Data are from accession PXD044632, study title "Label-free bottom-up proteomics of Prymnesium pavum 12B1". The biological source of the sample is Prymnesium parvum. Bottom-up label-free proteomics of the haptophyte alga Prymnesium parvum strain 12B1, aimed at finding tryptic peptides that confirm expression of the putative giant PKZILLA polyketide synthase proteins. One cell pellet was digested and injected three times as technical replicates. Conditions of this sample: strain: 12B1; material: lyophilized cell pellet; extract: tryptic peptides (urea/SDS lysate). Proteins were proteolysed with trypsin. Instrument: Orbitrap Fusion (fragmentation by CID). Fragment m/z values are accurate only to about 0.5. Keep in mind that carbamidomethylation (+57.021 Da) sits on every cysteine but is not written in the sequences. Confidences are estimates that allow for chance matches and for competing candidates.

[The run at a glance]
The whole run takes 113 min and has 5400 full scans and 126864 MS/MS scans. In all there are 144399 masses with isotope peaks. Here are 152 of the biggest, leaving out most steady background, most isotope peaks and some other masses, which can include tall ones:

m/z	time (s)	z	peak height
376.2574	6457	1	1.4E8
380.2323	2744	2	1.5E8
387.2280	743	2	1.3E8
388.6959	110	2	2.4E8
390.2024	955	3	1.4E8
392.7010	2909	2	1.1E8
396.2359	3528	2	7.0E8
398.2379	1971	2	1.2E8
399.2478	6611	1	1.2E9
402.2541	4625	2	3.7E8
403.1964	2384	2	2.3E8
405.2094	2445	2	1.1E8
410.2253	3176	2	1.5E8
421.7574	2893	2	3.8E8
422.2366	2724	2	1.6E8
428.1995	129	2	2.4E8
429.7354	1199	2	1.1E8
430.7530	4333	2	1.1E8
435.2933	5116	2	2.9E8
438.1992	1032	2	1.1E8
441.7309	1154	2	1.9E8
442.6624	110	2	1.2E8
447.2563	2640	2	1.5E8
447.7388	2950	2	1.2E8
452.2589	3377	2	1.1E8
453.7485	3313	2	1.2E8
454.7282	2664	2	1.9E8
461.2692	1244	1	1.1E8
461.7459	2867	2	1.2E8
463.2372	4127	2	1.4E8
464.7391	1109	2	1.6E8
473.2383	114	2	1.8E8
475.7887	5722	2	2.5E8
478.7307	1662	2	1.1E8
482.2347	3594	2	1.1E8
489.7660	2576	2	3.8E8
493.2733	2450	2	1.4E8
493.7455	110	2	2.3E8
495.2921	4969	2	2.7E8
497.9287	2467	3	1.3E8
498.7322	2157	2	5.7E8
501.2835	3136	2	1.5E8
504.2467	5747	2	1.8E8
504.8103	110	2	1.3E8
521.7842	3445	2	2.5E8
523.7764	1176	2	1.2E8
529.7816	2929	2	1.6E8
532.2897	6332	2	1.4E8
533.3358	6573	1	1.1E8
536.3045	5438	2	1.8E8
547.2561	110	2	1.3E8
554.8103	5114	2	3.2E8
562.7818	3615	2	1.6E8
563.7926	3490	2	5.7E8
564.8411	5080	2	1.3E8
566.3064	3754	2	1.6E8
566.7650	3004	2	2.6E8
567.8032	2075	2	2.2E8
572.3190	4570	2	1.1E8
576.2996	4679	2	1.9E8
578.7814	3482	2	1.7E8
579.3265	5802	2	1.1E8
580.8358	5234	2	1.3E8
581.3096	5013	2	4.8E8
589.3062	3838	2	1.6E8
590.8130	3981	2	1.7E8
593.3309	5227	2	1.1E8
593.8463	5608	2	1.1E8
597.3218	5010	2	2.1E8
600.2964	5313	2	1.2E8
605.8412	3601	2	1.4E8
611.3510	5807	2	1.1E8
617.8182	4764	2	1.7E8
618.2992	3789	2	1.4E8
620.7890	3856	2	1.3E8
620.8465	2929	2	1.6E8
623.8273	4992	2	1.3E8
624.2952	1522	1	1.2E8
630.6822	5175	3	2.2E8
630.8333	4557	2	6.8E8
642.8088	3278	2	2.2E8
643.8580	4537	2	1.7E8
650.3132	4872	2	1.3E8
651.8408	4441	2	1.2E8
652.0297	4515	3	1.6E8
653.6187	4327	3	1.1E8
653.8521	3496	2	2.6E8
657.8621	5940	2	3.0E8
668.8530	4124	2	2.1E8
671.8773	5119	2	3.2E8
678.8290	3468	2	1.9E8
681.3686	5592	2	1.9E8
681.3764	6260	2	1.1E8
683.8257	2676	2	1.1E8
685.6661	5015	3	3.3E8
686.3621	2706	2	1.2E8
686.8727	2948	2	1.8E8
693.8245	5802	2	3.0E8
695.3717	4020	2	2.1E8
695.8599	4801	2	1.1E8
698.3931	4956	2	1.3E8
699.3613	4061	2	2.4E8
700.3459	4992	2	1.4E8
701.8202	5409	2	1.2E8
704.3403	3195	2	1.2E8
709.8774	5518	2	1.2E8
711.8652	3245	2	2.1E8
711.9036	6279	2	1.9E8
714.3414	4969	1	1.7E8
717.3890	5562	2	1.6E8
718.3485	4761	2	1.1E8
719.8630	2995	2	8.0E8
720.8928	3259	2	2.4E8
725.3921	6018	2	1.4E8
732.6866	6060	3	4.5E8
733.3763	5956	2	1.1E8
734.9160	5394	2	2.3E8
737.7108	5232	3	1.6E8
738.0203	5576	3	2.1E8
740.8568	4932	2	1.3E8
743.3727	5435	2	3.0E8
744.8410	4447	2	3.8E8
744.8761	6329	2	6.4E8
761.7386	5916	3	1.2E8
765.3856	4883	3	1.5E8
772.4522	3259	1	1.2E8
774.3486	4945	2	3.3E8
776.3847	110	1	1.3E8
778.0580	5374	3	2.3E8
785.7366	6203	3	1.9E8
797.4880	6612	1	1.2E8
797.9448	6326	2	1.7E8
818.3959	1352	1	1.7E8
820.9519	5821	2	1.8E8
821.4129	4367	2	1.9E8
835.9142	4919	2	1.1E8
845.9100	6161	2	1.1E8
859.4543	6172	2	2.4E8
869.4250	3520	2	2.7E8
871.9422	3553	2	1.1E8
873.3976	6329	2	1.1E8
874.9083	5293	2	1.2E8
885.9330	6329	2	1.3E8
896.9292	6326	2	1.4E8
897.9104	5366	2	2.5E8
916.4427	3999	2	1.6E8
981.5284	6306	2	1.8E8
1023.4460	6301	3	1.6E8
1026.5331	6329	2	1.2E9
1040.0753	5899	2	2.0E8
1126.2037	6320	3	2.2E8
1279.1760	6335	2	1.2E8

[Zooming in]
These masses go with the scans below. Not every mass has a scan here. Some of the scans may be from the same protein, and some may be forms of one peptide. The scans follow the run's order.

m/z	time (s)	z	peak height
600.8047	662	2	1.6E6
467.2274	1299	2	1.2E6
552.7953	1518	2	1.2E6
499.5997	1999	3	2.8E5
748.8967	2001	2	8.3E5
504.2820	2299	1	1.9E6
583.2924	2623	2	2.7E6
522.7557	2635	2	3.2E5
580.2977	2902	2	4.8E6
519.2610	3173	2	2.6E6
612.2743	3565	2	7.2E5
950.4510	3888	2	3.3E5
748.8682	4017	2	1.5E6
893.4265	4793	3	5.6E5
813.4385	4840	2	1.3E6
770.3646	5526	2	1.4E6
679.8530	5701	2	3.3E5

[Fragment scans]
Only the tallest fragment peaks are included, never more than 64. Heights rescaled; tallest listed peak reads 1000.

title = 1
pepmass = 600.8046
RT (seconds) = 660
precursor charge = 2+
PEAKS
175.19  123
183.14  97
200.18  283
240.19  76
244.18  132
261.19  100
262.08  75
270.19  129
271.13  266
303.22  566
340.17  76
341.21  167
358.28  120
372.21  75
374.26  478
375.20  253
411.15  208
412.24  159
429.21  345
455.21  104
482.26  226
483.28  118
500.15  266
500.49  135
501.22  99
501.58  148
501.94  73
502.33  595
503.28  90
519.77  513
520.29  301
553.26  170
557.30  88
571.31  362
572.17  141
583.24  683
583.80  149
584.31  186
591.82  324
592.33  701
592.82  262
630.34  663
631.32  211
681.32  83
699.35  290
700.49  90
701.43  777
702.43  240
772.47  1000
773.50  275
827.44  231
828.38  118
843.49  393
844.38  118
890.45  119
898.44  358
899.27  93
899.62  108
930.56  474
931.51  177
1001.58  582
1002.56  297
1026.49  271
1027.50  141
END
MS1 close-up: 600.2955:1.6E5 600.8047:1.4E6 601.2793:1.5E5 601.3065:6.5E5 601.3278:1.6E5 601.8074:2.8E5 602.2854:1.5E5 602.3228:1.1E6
Peaks accounted for: y_1 at 175.19, y_2 at 303.22, y_3 at 374.26, y_4 at 502.33, y_5 at 630.34, y_6 at 701.43, y_7 at 772.47, y_8 at 843.49, y_9 at 930.56, y_10 at 1001.58, y_10(2+) at 501.58, b_2 at 200.18, b_3 at 271.13, b_4 at 358.28, b_5 at 429.21, b_6 at 500.15, b_7 at 571.31, b_8 at 699.35, b_9 at 827.44, b_10 at 898.44, b_11 at 1026.49, b_2-NH3 at 183.14, b_4-H2O at 340.17, b_4-NH3 at 341.21, b_5-H2O at 411.15, b_6-H2O at 482.26, b_7-H2O at 553.26, b_8-H2O at 681.32, parent-H2O(2+) at 591.82, y_4 13C at 503.28, b_7 13C at 572.17, y_5 13C at 631.32, b_8 13C at 700.49, y_6 13C at 702.43, y_7 13C at 773.50, b_9 13C at 828.38, y_8 13C at 844.38, b_10 13C at 899.27, y_9 13C at 931.51, y_10 13C at 1002.56, b_11 13C at 1027.50
Proposed sequence: AQASAAAQQAQR
Probability correct: 99%
Lower-ranked matches: n/a

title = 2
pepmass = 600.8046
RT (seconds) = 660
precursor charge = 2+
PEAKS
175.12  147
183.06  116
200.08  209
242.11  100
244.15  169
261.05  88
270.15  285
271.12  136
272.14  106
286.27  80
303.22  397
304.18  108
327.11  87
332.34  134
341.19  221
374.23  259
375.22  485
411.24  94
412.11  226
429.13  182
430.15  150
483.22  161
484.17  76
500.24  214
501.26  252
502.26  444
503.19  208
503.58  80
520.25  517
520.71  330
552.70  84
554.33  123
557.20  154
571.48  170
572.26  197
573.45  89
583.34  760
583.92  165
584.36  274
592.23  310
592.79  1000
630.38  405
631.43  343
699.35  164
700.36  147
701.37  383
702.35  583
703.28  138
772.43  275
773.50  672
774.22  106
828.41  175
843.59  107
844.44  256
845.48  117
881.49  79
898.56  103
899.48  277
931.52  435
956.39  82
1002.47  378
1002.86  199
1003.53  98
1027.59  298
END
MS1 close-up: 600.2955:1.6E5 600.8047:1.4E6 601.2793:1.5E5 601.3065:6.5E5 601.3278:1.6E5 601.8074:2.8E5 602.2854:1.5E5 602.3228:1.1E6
The same precursor as scan 1 and at about the same time. Recurring here: that scan's y_2, y_3, y_4, y_5, y_6, y_7, y_8 and y_10(2+).
Peaks accounted for: y_1 at 175.12, y_2 at 303.22, y_3 at 374.23, y_4 at 502.26, y_5 at 630.38, y_6 at 701.37, y_7 at 772.43, y_8 at 843.59, y_10(2+) at 501.26, b_2 at 200.08, b_3 at 271.12, b_5 at 429.13, b_6 at 500.24, b_8 at 699.35, b_10 at 898.56, b_2-NH3 at 183.06, b_4-NH3 at 341.19, b_5-H2O at 411.24, b_5-NH3 at 412.11, b_6-NH3 at 483.22, b_7-NH3 at 554.33, b_10-NH3 at 881.49, parent-H2O(2+) at 592.23, parent-NH3(2+) at 592.79
Proposed sequence: AQASAAAQQAQR
Probability correct: 99%
Lower-ranked matches: n/a

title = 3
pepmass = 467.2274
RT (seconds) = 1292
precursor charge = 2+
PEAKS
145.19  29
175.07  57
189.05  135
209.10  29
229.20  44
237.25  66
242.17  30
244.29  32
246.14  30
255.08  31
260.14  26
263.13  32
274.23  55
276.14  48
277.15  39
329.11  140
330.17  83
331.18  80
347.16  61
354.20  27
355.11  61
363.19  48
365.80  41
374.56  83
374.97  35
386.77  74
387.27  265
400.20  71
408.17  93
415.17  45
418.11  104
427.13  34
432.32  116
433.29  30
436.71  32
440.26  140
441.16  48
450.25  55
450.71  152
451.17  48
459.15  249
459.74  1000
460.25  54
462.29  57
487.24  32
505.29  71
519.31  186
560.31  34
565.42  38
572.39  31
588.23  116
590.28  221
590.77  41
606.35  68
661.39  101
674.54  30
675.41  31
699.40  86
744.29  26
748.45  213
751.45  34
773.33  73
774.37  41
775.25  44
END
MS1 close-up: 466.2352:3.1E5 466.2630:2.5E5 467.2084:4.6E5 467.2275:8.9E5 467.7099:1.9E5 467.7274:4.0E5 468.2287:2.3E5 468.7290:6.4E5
Peaks accounted for: none
Proposed sequence: no confident match

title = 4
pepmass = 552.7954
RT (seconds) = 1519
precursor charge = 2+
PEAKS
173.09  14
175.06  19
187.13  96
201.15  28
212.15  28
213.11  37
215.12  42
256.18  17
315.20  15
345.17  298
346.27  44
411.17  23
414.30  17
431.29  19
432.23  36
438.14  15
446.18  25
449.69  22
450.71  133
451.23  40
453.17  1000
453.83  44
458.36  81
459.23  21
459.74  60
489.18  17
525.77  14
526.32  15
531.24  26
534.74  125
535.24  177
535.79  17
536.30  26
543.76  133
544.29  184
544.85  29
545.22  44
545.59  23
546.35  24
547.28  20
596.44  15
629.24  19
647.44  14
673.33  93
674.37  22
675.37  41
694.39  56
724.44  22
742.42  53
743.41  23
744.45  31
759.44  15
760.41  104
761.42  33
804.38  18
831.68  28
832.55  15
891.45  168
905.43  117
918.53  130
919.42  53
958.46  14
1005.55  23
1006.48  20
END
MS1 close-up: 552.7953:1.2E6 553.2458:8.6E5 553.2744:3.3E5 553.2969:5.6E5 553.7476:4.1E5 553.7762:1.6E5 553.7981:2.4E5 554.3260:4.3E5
Peaks accounted for: y_3 at 345.17, y_4 at 458.36, y_6 at 673.33, y_7 at 744.45, y_9 at 918.53, y_9(2+) at 459.74, y_10 at 1005.55, b_2 at 187.13, b_5 at 432.23, b_8 at 760.41, b_10 at 958.46, y_9-H2O(2+) at 450.71, b_8-H2O at 742.42, parent-H2O(2+) at 543.76, y_4 13C at 459.23, y_6 13C at 674.37, b_8 13C at 761.42, y_9 13C at 919.42
Proposed sequence: VSSSAQSLPTK
Probability correct: 99%
Lower-ranked matches: n/a

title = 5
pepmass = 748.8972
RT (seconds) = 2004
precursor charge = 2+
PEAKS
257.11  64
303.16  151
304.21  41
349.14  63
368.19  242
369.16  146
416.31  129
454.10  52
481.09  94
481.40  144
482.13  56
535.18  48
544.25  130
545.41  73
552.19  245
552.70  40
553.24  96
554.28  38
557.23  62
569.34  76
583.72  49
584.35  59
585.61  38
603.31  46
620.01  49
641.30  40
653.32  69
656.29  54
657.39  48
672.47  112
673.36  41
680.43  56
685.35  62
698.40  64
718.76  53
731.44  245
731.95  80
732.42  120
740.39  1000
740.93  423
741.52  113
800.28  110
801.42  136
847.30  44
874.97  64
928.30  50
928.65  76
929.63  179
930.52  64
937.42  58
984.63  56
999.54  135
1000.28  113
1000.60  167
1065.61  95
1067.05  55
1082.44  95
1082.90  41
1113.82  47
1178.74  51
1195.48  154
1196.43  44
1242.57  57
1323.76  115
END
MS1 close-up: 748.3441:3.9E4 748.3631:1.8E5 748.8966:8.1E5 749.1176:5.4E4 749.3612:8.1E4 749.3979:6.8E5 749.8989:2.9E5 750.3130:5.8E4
Peaks accounted for: y_2 at 303.16, y_3 at 416.31, y_4 at 544.25, y_5 at 672.47, y_6 at 800.28, y_7 at 928.65, y_8 at 999.54, b_2 at 257.11, b_5 at 569.34, b_3-NH3 at 368.19, b_4-NH3 at 481.40, b_5-NH3 at 552.19, b_6-NH3 at 680.43, y_5 13C at 673.36
Proposed sequence: QQQLAQQQQLQR
Probability correct: 99%
Lower-ranked matches: n/a

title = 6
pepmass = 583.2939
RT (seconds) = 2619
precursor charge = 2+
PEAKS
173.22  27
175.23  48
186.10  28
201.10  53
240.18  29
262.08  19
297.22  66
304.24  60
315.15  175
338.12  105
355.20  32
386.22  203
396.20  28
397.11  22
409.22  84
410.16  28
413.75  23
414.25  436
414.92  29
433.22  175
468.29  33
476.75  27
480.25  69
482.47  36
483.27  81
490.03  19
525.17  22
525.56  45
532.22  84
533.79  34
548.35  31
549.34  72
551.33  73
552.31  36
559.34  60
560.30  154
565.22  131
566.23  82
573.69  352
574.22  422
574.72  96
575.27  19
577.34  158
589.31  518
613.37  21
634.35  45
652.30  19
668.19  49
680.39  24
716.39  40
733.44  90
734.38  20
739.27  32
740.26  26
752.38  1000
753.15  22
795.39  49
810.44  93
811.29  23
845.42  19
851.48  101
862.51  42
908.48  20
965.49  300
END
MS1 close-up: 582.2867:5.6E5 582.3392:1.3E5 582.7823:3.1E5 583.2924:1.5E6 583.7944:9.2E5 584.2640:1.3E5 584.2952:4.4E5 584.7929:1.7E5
Peaks accounted for: y_1 at 175.23, y_2 at 304.24, y_3 at 433.22, y_4 at 532.22, y_5 at 589.31, y_6 at 752.38, y_7 at 851.48, y_8 at 965.49, y_8(2+) at 483.27, y_9(2+) at 533.79, b_2 at 201.10, b_3 at 315.15, b_4 at 414.25, b_5 at 577.34, b_6 at 634.35, b_7 at 733.44, b_8 at 862.51, b_3-H2O at 297.22, b_4-H2O at 396.20, b_5-H2O at 559.34, b_5-NH3 at 560.30, b_7-NH3 at 716.39, b_8-NH3 at 845.42, a_2 at 173.22, a_4 at 386.22, a_5 at 549.34, parent-H2O(2+) at 574.22
Proposed sequence: VTNVYGVEER
Probability correct: 99%
Lower-ranked matches: n/a

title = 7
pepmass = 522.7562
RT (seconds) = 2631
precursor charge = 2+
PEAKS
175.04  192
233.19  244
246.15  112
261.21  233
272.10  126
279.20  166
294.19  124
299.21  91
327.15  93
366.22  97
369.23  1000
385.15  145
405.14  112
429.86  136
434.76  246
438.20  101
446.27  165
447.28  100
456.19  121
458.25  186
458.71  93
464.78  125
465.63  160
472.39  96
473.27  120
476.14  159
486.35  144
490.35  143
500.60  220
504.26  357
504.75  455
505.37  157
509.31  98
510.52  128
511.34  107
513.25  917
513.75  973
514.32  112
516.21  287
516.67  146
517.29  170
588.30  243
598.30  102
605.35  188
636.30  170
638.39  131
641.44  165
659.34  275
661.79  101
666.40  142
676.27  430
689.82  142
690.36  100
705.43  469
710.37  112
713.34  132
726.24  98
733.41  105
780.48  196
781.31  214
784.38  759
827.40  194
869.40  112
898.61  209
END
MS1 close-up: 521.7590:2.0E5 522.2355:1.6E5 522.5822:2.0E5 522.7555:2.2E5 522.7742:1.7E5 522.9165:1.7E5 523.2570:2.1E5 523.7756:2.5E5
Peaks accounted for: y_1 at 175.04, y_2 at 272.10, y_3 at 369.23, y_5 at 598.30, y_6 at 713.34, y_7 at 784.38, b_2 at 261.21, b_6 at 676.27, a_2 at 233.19, parent-H2O(2+) at 513.75
Proposed sequence: LFADNDPPR
Probability correct: 80%
Lower-ranked matches: n/a

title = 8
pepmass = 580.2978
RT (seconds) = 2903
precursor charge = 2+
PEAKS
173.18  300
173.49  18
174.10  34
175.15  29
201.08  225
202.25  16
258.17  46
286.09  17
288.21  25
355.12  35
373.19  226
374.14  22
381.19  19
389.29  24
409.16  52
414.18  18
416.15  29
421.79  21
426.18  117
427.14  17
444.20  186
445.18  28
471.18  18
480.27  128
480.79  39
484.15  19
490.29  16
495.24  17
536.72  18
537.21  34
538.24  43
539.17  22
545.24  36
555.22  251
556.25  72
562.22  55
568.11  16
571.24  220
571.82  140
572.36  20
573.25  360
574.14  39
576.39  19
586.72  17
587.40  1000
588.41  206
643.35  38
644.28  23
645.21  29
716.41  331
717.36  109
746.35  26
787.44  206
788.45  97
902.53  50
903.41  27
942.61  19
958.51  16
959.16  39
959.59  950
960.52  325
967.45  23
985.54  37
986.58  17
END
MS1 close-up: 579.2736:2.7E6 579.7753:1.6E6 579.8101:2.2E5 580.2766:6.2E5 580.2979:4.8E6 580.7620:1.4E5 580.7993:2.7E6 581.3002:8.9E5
Peaks accounted for: y_1 at 175.15, y_2 at 288.21, y_3 at 389.29, y_4 at 490.29, y_5 at 587.40, y_6 at 716.41, y_7 at 787.44, y_8 at 902.53, y_9 at 959.59, y_9(2+) at 480.27, b_2 at 201.08, b_3 at 258.17, b_4 at 373.19, b_5 at 444.20, b_6 at 573.25, b_10 at 985.54, b_4-H2O at 355.12, b_5-H2O at 426.18, b_6-H2O at 555.22, b_10-H2O at 967.45, a_2 at 173.18, a_6 at 545.24, parent-H2O(2+) at 571.24, b_4 13C at 374.14, b_5-H2O 13C at 427.14, b_5 13C at 445.18, b_6 13C at 574.14, y_5 13C at 588.41, y_6 13C at 717.36, y_7 13C at 788.45, y_8 13C at 903.41, y_9 13C at 960.52, b_10 13C at 986.58
Proposed sequence: SIGDAEPTTLR
Probability correct: 99%
Lower-ranked matches: n/a

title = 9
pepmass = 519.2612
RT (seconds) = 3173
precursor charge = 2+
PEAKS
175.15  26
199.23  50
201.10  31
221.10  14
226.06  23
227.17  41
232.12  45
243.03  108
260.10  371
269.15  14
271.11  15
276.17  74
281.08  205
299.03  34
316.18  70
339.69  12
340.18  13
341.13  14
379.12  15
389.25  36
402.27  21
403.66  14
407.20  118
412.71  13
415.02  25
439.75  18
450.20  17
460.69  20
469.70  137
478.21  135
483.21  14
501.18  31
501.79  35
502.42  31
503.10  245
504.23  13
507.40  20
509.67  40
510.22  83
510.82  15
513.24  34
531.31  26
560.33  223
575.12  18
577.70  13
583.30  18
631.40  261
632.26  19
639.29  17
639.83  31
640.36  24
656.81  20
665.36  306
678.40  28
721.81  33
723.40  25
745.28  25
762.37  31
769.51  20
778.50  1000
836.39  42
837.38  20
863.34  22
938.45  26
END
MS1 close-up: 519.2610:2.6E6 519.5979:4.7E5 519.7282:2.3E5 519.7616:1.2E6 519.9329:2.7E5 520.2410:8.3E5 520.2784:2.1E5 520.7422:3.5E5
Peaks accounted for: y_1 at 175.15, y_2 at 276.17, y_4 at 503.10, y_5 at 560.33, y_5(2+) at 281.08, y_6 at 631.40, y_6(2+) at 316.18, y_7 at 778.50, y_8 at 938.45, y_8(2+) at 469.70, b_2 at 260.10, b_3 at 407.20, b_4 at 478.21, b_7 at 762.37, b_8 at 863.34, b_7-NH3 at 745.28, a_2 at 232.12, b_2-NH3 or y_4-H2O(2+) at 243.03, parent-H2O(2+) at 510.22, y_4 13C at 504.23
Proposed sequence: VCFAGNITR
Probability correct: 99%
Lower-ranked matches: n/a

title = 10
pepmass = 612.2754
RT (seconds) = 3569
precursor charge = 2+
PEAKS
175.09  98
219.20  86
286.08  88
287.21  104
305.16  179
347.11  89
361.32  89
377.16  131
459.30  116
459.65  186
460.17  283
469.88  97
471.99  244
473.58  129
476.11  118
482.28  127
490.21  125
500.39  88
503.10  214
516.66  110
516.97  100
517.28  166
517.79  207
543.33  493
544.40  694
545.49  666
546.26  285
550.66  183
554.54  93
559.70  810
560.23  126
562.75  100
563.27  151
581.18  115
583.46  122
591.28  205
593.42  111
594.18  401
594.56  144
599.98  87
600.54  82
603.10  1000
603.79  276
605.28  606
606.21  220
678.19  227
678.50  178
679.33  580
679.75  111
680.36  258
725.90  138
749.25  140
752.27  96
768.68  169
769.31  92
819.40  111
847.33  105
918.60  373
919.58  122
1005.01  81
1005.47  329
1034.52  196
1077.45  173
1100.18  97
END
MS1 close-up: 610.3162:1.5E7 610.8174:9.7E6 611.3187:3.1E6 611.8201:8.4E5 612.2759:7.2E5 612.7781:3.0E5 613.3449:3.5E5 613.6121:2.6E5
Peaks accounted for: y_2 at 219.20, y_3 at 347.11, y_8 at 819.40, b_4 at 476.11, b_5 at 591.28, b_6 at 678.19, b_7 at 749.25, b_9 at 1005.47, b_4-NH3 at 459.30, a_3 at 377.16, parent-H2O(2+) at 603.10
Proposed sequence: QFEADSAQQLS
Probability correct: 99%
Lower-ranked matches: n/a

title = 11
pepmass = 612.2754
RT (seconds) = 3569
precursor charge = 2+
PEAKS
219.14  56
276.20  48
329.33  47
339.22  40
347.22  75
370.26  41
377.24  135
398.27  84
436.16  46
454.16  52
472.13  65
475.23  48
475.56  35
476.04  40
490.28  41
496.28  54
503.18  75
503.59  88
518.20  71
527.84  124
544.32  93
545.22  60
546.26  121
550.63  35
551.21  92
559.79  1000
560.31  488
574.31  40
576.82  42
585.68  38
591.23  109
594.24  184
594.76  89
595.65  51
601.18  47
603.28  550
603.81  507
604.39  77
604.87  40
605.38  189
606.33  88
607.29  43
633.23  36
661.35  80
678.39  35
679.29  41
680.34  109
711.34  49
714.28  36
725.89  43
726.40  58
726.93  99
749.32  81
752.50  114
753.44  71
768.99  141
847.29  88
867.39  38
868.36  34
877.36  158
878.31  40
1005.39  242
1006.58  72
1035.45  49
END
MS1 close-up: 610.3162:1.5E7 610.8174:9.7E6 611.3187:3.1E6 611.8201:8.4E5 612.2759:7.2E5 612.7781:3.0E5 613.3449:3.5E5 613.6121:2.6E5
The same precursor as scan 10 and at about the same time. The peaks in common include scan 10's b_5, b_6, b_7, b_9, y_2 and y_3.
Peaks accounted for: y_2 at 219.14, y_3 at 347.22, y_4 at 475.23, y_5 at 546.26, y_6 at 633.23, b_2 at 276.20, b_5 at 591.23, b_6 at 678.39, b_7 at 749.32, b_8 at 877.36, b_9 at 1005.39, a_3 at 377.24, parent-H2O(2+) at 603.28, b_8 13C at 878.31, b_9 13C at 1006.58
Proposed sequence: QFEADSAQQLS
Probability correct: 99%
Lower-ranked matches: n/a

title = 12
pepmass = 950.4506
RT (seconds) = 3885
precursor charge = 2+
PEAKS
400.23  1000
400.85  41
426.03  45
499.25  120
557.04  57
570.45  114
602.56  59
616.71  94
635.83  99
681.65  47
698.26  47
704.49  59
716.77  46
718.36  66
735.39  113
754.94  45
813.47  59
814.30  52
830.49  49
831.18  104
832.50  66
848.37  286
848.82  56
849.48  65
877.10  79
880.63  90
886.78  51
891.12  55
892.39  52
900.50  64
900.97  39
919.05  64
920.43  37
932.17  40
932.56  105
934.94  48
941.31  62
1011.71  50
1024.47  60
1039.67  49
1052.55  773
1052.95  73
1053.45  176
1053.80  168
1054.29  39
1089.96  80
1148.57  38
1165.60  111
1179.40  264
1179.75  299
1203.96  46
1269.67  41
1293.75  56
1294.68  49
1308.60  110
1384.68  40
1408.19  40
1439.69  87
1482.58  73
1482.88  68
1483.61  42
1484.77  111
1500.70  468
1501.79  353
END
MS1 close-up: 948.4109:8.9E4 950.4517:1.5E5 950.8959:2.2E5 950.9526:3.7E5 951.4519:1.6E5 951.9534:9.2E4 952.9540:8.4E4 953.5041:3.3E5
Peaks accounted for: y_3 at 400.23, y_4 at 499.25, y_5 at 570.45, y_6 at 698.26, y_9 at 1052.55, y_10 at 1165.60, y_11 at 1293.75, y_12(2+) at 704.49, b_6 at 735.39, b_7 at 848.37, b_13 at 1500.70, y_10-NH3 at 1148.57, b_6-NH3 at 718.36, b_7-H2O at 830.49, b_12-NH3 at 1384.68, y_11 13C at 1294.68, b_13 13C at 1501.79
Proposed sequence: MTEMNQIPQEQAVPQR
Probability correct: 99%
Lower-ranked matches: n/a

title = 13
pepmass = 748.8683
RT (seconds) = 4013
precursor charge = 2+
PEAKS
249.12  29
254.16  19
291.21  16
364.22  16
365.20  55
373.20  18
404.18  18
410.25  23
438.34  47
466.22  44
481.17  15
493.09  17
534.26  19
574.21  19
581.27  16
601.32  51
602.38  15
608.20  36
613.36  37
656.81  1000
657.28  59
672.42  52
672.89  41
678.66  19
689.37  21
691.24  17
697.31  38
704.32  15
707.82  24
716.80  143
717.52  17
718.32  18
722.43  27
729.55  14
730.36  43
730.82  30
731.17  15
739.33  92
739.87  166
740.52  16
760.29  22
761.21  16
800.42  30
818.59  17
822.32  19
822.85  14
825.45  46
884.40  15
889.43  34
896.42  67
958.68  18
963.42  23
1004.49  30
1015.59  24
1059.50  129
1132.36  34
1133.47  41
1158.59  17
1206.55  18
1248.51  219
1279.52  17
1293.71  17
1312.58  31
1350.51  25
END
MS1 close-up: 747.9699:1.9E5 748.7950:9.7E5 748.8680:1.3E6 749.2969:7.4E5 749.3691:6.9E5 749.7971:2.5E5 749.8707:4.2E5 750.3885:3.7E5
Peaks accounted for: y_3 at 291.21, y_5 at 534.26, y_6 at 697.31, y_7 at 825.45, y_8 at 896.42, y_9 at 1059.50, y_12 at 1312.58, y_12(2+) at 656.81, b_5 at 438.34, b_6 at 601.32, b_7 at 672.42, b_8 at 800.42, b_9 at 963.42, b_11 at 1206.55, b_13 at 1350.51, a_5 at 410.25, parent-H2O(2+) at 739.87, b_6 13C at 602.38
Proposed sequence: ALPGVYAQYDQSGK
Probability correct: 99%
Lower-ranked matches: n/a

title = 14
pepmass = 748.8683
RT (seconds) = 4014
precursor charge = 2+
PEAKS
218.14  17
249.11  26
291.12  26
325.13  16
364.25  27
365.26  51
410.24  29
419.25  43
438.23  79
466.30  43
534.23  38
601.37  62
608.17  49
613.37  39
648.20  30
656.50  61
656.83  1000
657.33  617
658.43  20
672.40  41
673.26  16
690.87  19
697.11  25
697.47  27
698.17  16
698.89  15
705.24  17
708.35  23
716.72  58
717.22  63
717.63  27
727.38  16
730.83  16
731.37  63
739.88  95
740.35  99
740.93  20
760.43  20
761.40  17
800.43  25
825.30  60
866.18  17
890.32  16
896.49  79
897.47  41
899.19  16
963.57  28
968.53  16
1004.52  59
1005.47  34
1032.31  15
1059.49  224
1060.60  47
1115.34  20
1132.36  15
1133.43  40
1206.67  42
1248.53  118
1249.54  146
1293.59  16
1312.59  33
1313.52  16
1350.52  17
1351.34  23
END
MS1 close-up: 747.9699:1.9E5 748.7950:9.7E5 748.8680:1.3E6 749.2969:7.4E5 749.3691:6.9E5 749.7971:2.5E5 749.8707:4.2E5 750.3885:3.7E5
Same precursor as scan 13 and at about the same time. Recurring here: scan 13's y_3, y_5, y_6, y_7, y_8, y_9, y_12 and y_12(2+).
Peaks accounted for: y_3 at 291.12, y_4 at 419.25, y_5 at 534.23, y_6 at 697.47, y_7 at 825.30, y_8 at 896.49, y_9 at 1059.49, y_12 at 1312.59, y_12(2+) at 656.83, b_5 at 438.23, b_6 at 601.37, b_7 at 672.40, b_8 at 800.43, b_9 at 963.57, b_11 at 1206.67, b_12 at 1293.59, a_5 at 410.24, parent-H2O(2+) at 739.88, b_7 13C at 673.26, y_8 13C at 897.47, y_12 13C at 1313.52
Proposed sequence: ALPGVYAQYDQSGK
Probability correct: 99%
Lower-ranked matches: n/a

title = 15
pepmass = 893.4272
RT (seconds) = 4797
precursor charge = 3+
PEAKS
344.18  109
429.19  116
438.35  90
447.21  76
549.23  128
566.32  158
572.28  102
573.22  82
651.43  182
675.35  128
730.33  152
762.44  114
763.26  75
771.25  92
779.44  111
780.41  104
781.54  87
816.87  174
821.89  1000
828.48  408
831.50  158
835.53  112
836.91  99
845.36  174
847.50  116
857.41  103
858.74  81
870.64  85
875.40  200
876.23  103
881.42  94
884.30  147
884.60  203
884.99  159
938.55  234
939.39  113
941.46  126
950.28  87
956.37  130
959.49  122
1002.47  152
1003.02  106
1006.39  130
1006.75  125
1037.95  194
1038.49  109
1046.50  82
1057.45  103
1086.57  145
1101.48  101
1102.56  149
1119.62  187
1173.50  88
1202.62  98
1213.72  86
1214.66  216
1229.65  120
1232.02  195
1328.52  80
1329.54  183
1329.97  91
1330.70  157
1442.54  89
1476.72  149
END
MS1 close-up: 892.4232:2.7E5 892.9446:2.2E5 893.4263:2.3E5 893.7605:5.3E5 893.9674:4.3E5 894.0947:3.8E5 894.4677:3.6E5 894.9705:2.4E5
Peaks accounted for: y_5 at 447.21, y_7 at 651.43, y_8 at 779.44, y_10 at 1006.39, y_16(2+) at 816.87, y_19(2+) at 1002.47, y_20(2+) at 1037.95, y_23(2+) at 1232.02, y_23(3+) at 821.89, b_8 at 762.44, b_10 at 1046.50, b_11(2+) at 572.28, b_12 at 1214.66, b_13 at 1329.54, b_16(2+) at 836.91, y_5-H2O at 429.19, y_9-NH3 at 875.40, y_11-NH3 at 1102.56, b_17-H2O(2+) at 884.99, b_18-H2O(2+) at 941.46, b_7 or y_13(2+) at 675.35, y_11 or y_21(2+) at 1119.62, y_9-NH3 13C at 876.23
Proposed sequence: GSAPQYASQRPADDDLNLQFGGSVGK
Probability correct: 99%
Lower-ranked matches: n/a

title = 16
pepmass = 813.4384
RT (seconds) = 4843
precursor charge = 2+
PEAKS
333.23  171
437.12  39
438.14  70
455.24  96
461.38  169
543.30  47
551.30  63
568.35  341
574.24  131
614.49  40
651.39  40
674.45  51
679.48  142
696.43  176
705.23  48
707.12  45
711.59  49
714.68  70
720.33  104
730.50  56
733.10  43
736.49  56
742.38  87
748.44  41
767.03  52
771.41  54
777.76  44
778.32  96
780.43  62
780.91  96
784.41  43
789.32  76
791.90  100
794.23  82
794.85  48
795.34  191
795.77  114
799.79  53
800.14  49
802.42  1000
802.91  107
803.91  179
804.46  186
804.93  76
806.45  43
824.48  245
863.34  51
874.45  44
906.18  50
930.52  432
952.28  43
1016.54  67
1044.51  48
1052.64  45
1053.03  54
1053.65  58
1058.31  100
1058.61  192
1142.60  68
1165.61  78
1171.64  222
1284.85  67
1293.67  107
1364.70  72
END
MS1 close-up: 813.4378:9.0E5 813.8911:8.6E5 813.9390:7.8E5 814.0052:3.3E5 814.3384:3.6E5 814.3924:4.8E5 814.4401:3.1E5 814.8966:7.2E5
Peaks accounted for: y_3 at 333.23, y_4 at 461.38, y_5 at 574.24, y_7 at 802.42, y_8 at 930.52, y_9 at 1058.61, y_10 at 1171.64, y_11 at 1284.85, y_13(2+) at 742.38, b_5 at 455.24, b_6 at 568.35, b_7 at 696.43, b_8 at 824.48, b_10 at 1052.64, b_11 at 1165.61, b_12 at 1293.67, b_13 at 1364.70, y_7-H2O at 784.41, b_6-NH3 at 551.30, b_7-NH3 at 679.48, b_8-H2O at 806.45, parent-H2O(2+) at 804.46
Proposed sequence: AAAQLLQQPMLQASR
Probability correct: 99%
Lower-ranked matches: n/a

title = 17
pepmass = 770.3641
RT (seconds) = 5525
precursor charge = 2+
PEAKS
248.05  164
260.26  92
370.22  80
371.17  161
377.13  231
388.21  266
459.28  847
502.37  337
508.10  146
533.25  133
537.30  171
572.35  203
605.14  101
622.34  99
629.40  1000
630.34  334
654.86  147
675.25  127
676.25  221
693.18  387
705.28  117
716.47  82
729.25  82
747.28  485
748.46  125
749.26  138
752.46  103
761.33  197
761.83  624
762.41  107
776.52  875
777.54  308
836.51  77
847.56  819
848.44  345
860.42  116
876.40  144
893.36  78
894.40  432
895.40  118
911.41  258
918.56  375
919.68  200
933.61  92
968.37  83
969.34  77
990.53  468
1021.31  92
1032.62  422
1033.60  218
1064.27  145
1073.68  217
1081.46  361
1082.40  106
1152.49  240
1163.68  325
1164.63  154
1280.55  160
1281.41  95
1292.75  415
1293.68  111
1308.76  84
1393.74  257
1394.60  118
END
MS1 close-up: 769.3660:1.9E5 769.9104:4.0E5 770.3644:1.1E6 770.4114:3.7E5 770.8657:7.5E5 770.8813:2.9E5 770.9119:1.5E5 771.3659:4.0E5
Peaks accounted for: y_2 at 260.26, y_3 at 388.21, y_4 at 459.28, y_5 at 572.35, y_6 at 629.40, y_7 at 776.52, y_8 at 847.56, y_9 at 918.56, y_10 at 1032.62, y_11 at 1163.68, y_12 at 1292.75, b_2 at 248.05, b_3 at 377.13, b_4 at 508.10, b_5 at 622.34, b_6 at 693.18, b_8 at 911.41, b_9 at 968.37, b_10 at 1081.46, b_11 at 1152.49, b_12 at 1280.55, b_13 at 1393.74, y_3-H2O at 370.22, y_3-NH3 at 371.17, b_5-NH3 at 605.14, b_6-H2O at 675.25, b_6-NH3 at 676.25, b_7-NH3 at 747.28, b_8-H2O at 893.36, parent-H2O(2+) at 761.33, y_6 13C at 630.34, b_7-NH3 13C at 748.46, y_7 13C at 777.54, y_8 13C at 848.44, y_9 13C at 919.68, y_10 13C at 1033.60, b_10 13C at 1082.40, y_11 13C at 1164.63, b_12 13C at 1281.41, y_12 13C at 1293.68, b_13 13C at 1394.60
Proposed sequence: SCEMNAAFGLAQLK
Probability correct: 99%
Lower-ranked matches: n/a

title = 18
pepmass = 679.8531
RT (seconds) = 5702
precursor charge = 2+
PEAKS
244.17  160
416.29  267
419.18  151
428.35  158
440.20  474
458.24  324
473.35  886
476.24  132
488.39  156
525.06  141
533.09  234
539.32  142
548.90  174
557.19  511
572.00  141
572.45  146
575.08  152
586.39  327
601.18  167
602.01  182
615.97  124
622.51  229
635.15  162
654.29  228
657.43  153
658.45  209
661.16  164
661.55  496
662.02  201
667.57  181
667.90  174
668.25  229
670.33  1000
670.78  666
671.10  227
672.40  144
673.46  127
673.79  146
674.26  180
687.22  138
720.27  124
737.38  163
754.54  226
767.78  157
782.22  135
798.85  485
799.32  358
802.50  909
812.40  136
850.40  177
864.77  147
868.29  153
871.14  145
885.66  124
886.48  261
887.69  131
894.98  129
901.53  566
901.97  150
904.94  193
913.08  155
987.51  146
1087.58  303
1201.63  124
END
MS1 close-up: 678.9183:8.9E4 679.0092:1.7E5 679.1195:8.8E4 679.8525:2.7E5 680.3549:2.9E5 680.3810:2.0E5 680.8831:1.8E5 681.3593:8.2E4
Peaks accounted for: y_3 at 416.29, y_4 at 473.35, y_5 at 586.39, y_7 at 802.50, y_8 at 901.53, y_9 at 1087.58, b_4 at 458.24, b_5 at 557.19, b_6 at 672.40, b_8 at 886.48, b_4-H2O at 440.20, b_5-H2O at 539.32, b_6-H2O at 654.29, a_3 at 244.17, parent-H2O(2+) at 670.78
Proposed sequence: EAAWVDTIGQLR
Probability correct: 99%
Lower-ranked matches: n/a

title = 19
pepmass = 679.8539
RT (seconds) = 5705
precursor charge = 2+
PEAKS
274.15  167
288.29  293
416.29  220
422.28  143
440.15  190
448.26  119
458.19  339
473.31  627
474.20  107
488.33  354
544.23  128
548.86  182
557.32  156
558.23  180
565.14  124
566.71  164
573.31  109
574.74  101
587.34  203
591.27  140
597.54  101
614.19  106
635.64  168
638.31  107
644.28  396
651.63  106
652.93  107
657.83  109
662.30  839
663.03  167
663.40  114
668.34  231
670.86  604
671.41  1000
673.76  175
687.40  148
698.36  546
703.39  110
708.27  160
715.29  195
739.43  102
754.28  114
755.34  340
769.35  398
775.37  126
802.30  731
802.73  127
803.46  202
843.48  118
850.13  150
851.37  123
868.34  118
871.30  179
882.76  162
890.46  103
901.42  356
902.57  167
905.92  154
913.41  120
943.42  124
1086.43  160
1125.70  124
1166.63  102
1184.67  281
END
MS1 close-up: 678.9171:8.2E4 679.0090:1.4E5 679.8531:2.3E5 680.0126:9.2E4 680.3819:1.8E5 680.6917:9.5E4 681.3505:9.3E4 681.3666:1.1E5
Same precursor as scan 18 and at about the same time. The peaks in common include scan 18's b_4, b_5, y_3, y_4, y_7 and y_8.
Peaks accounted for: y_2 at 288.29, y_3 at 416.29, y_4 at 473.31, y_6 at 687.40, y_7 at 802.30, y_8 at 901.42, b_4 at 458.19, b_5 at 557.32, b_9 at 943.42, b_11 at 1184.67, b_4-H2O at 440.15, b_7-H2O at 755.34, b_8-H2O at 868.34, b_11-H2O at 1166.63, parent-H2O(2+) at 670.86, y_4 13C at 474.20, y_8 13C at 902.57
Proposed sequence: EAAWVDTIGQLR
Probability correct: 99%
Lower-ranked matches: n/a

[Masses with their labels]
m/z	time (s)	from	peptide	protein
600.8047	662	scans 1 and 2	AQASAAAQQAQR	Thioredoxin domain-containing protein (A0AB34JDV6)
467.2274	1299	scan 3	unknown	-
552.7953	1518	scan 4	VSSSAQSLPTK	Regulator of microtubule dynamics protein 1 (A0AB34K4I3)
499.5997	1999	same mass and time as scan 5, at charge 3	QQQLAQQQQLQR	Thioredoxin domain-containing protein (A0AB34JDV6)
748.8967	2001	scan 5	QQQLAQQQQLQR	Thioredoxin domain-containing protein (A0AB34JDV6)
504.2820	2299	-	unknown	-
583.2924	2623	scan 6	VTNVYGVEER	RmlD-like substrate binding domain-containing protein (A0AB34IG50)
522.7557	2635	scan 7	LFADNDPPR (uncertain)	Regulator of microtubule dynamics protein 1 (A0AB34K4I3), if the peptide is right
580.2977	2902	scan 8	SIGDAEPTTLR	RmlD-like substrate binding domain-containing protein (A0AB34IG50)
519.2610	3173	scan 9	VCFAGNITR	RmlD-like substrate binding domain-containing protein (A0AB34IG50)
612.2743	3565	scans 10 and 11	QFEADSAQQLS	RmlD-like substrate binding domain-containing protein (A0AB34IG50)
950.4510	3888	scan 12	MTEMNQIPQEQAVPQR	Thioredoxin domain-containing protein (A0AB34JDV6)
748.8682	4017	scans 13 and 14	ALPGVYAQYDQSGK	RmlD-like substrate binding domain-containing protein (A0AB34IG50)
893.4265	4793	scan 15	GSAPQYASQRPADDDLNLQFGGSVGK	Thioredoxin domain-containing protein (A0AB34JDV6)
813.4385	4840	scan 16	AAAQLLQQPMLQASR	Thioredoxin domain-containing protein (A0AB34JDV6)
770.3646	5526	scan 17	SCEMNAAFGLAQLK	RmlD-like substrate binding domain-containing protein (A0AB34IG50)
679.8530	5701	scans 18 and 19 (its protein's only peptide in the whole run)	EAAWVDTIGQLR	Rab-GAP TBC domain-containing protein (A0AB34IJN8) (rests on one peptide)

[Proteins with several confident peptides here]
- Scans 1, 2, 5, 12, 15 and 16: 5 peptides of Thioredoxin domain-containing protein (AB1Y20_003364, A0AB34JDV6). These scans cover residues 56-70, 153-164, 466-481, 499-510 and 688-713 of its 746 residues.
- Scans 6, 8, 9, 10, 11, 13, 14 and 17: 6 peptides of RmlD-like substrate binding domain-containing protein (AB1Y20_014353, A0AB34IG50). These scans cover residues 175-184, 199-209, 317-330, 567-580, 642-650 and 697-707 of its 707 residues.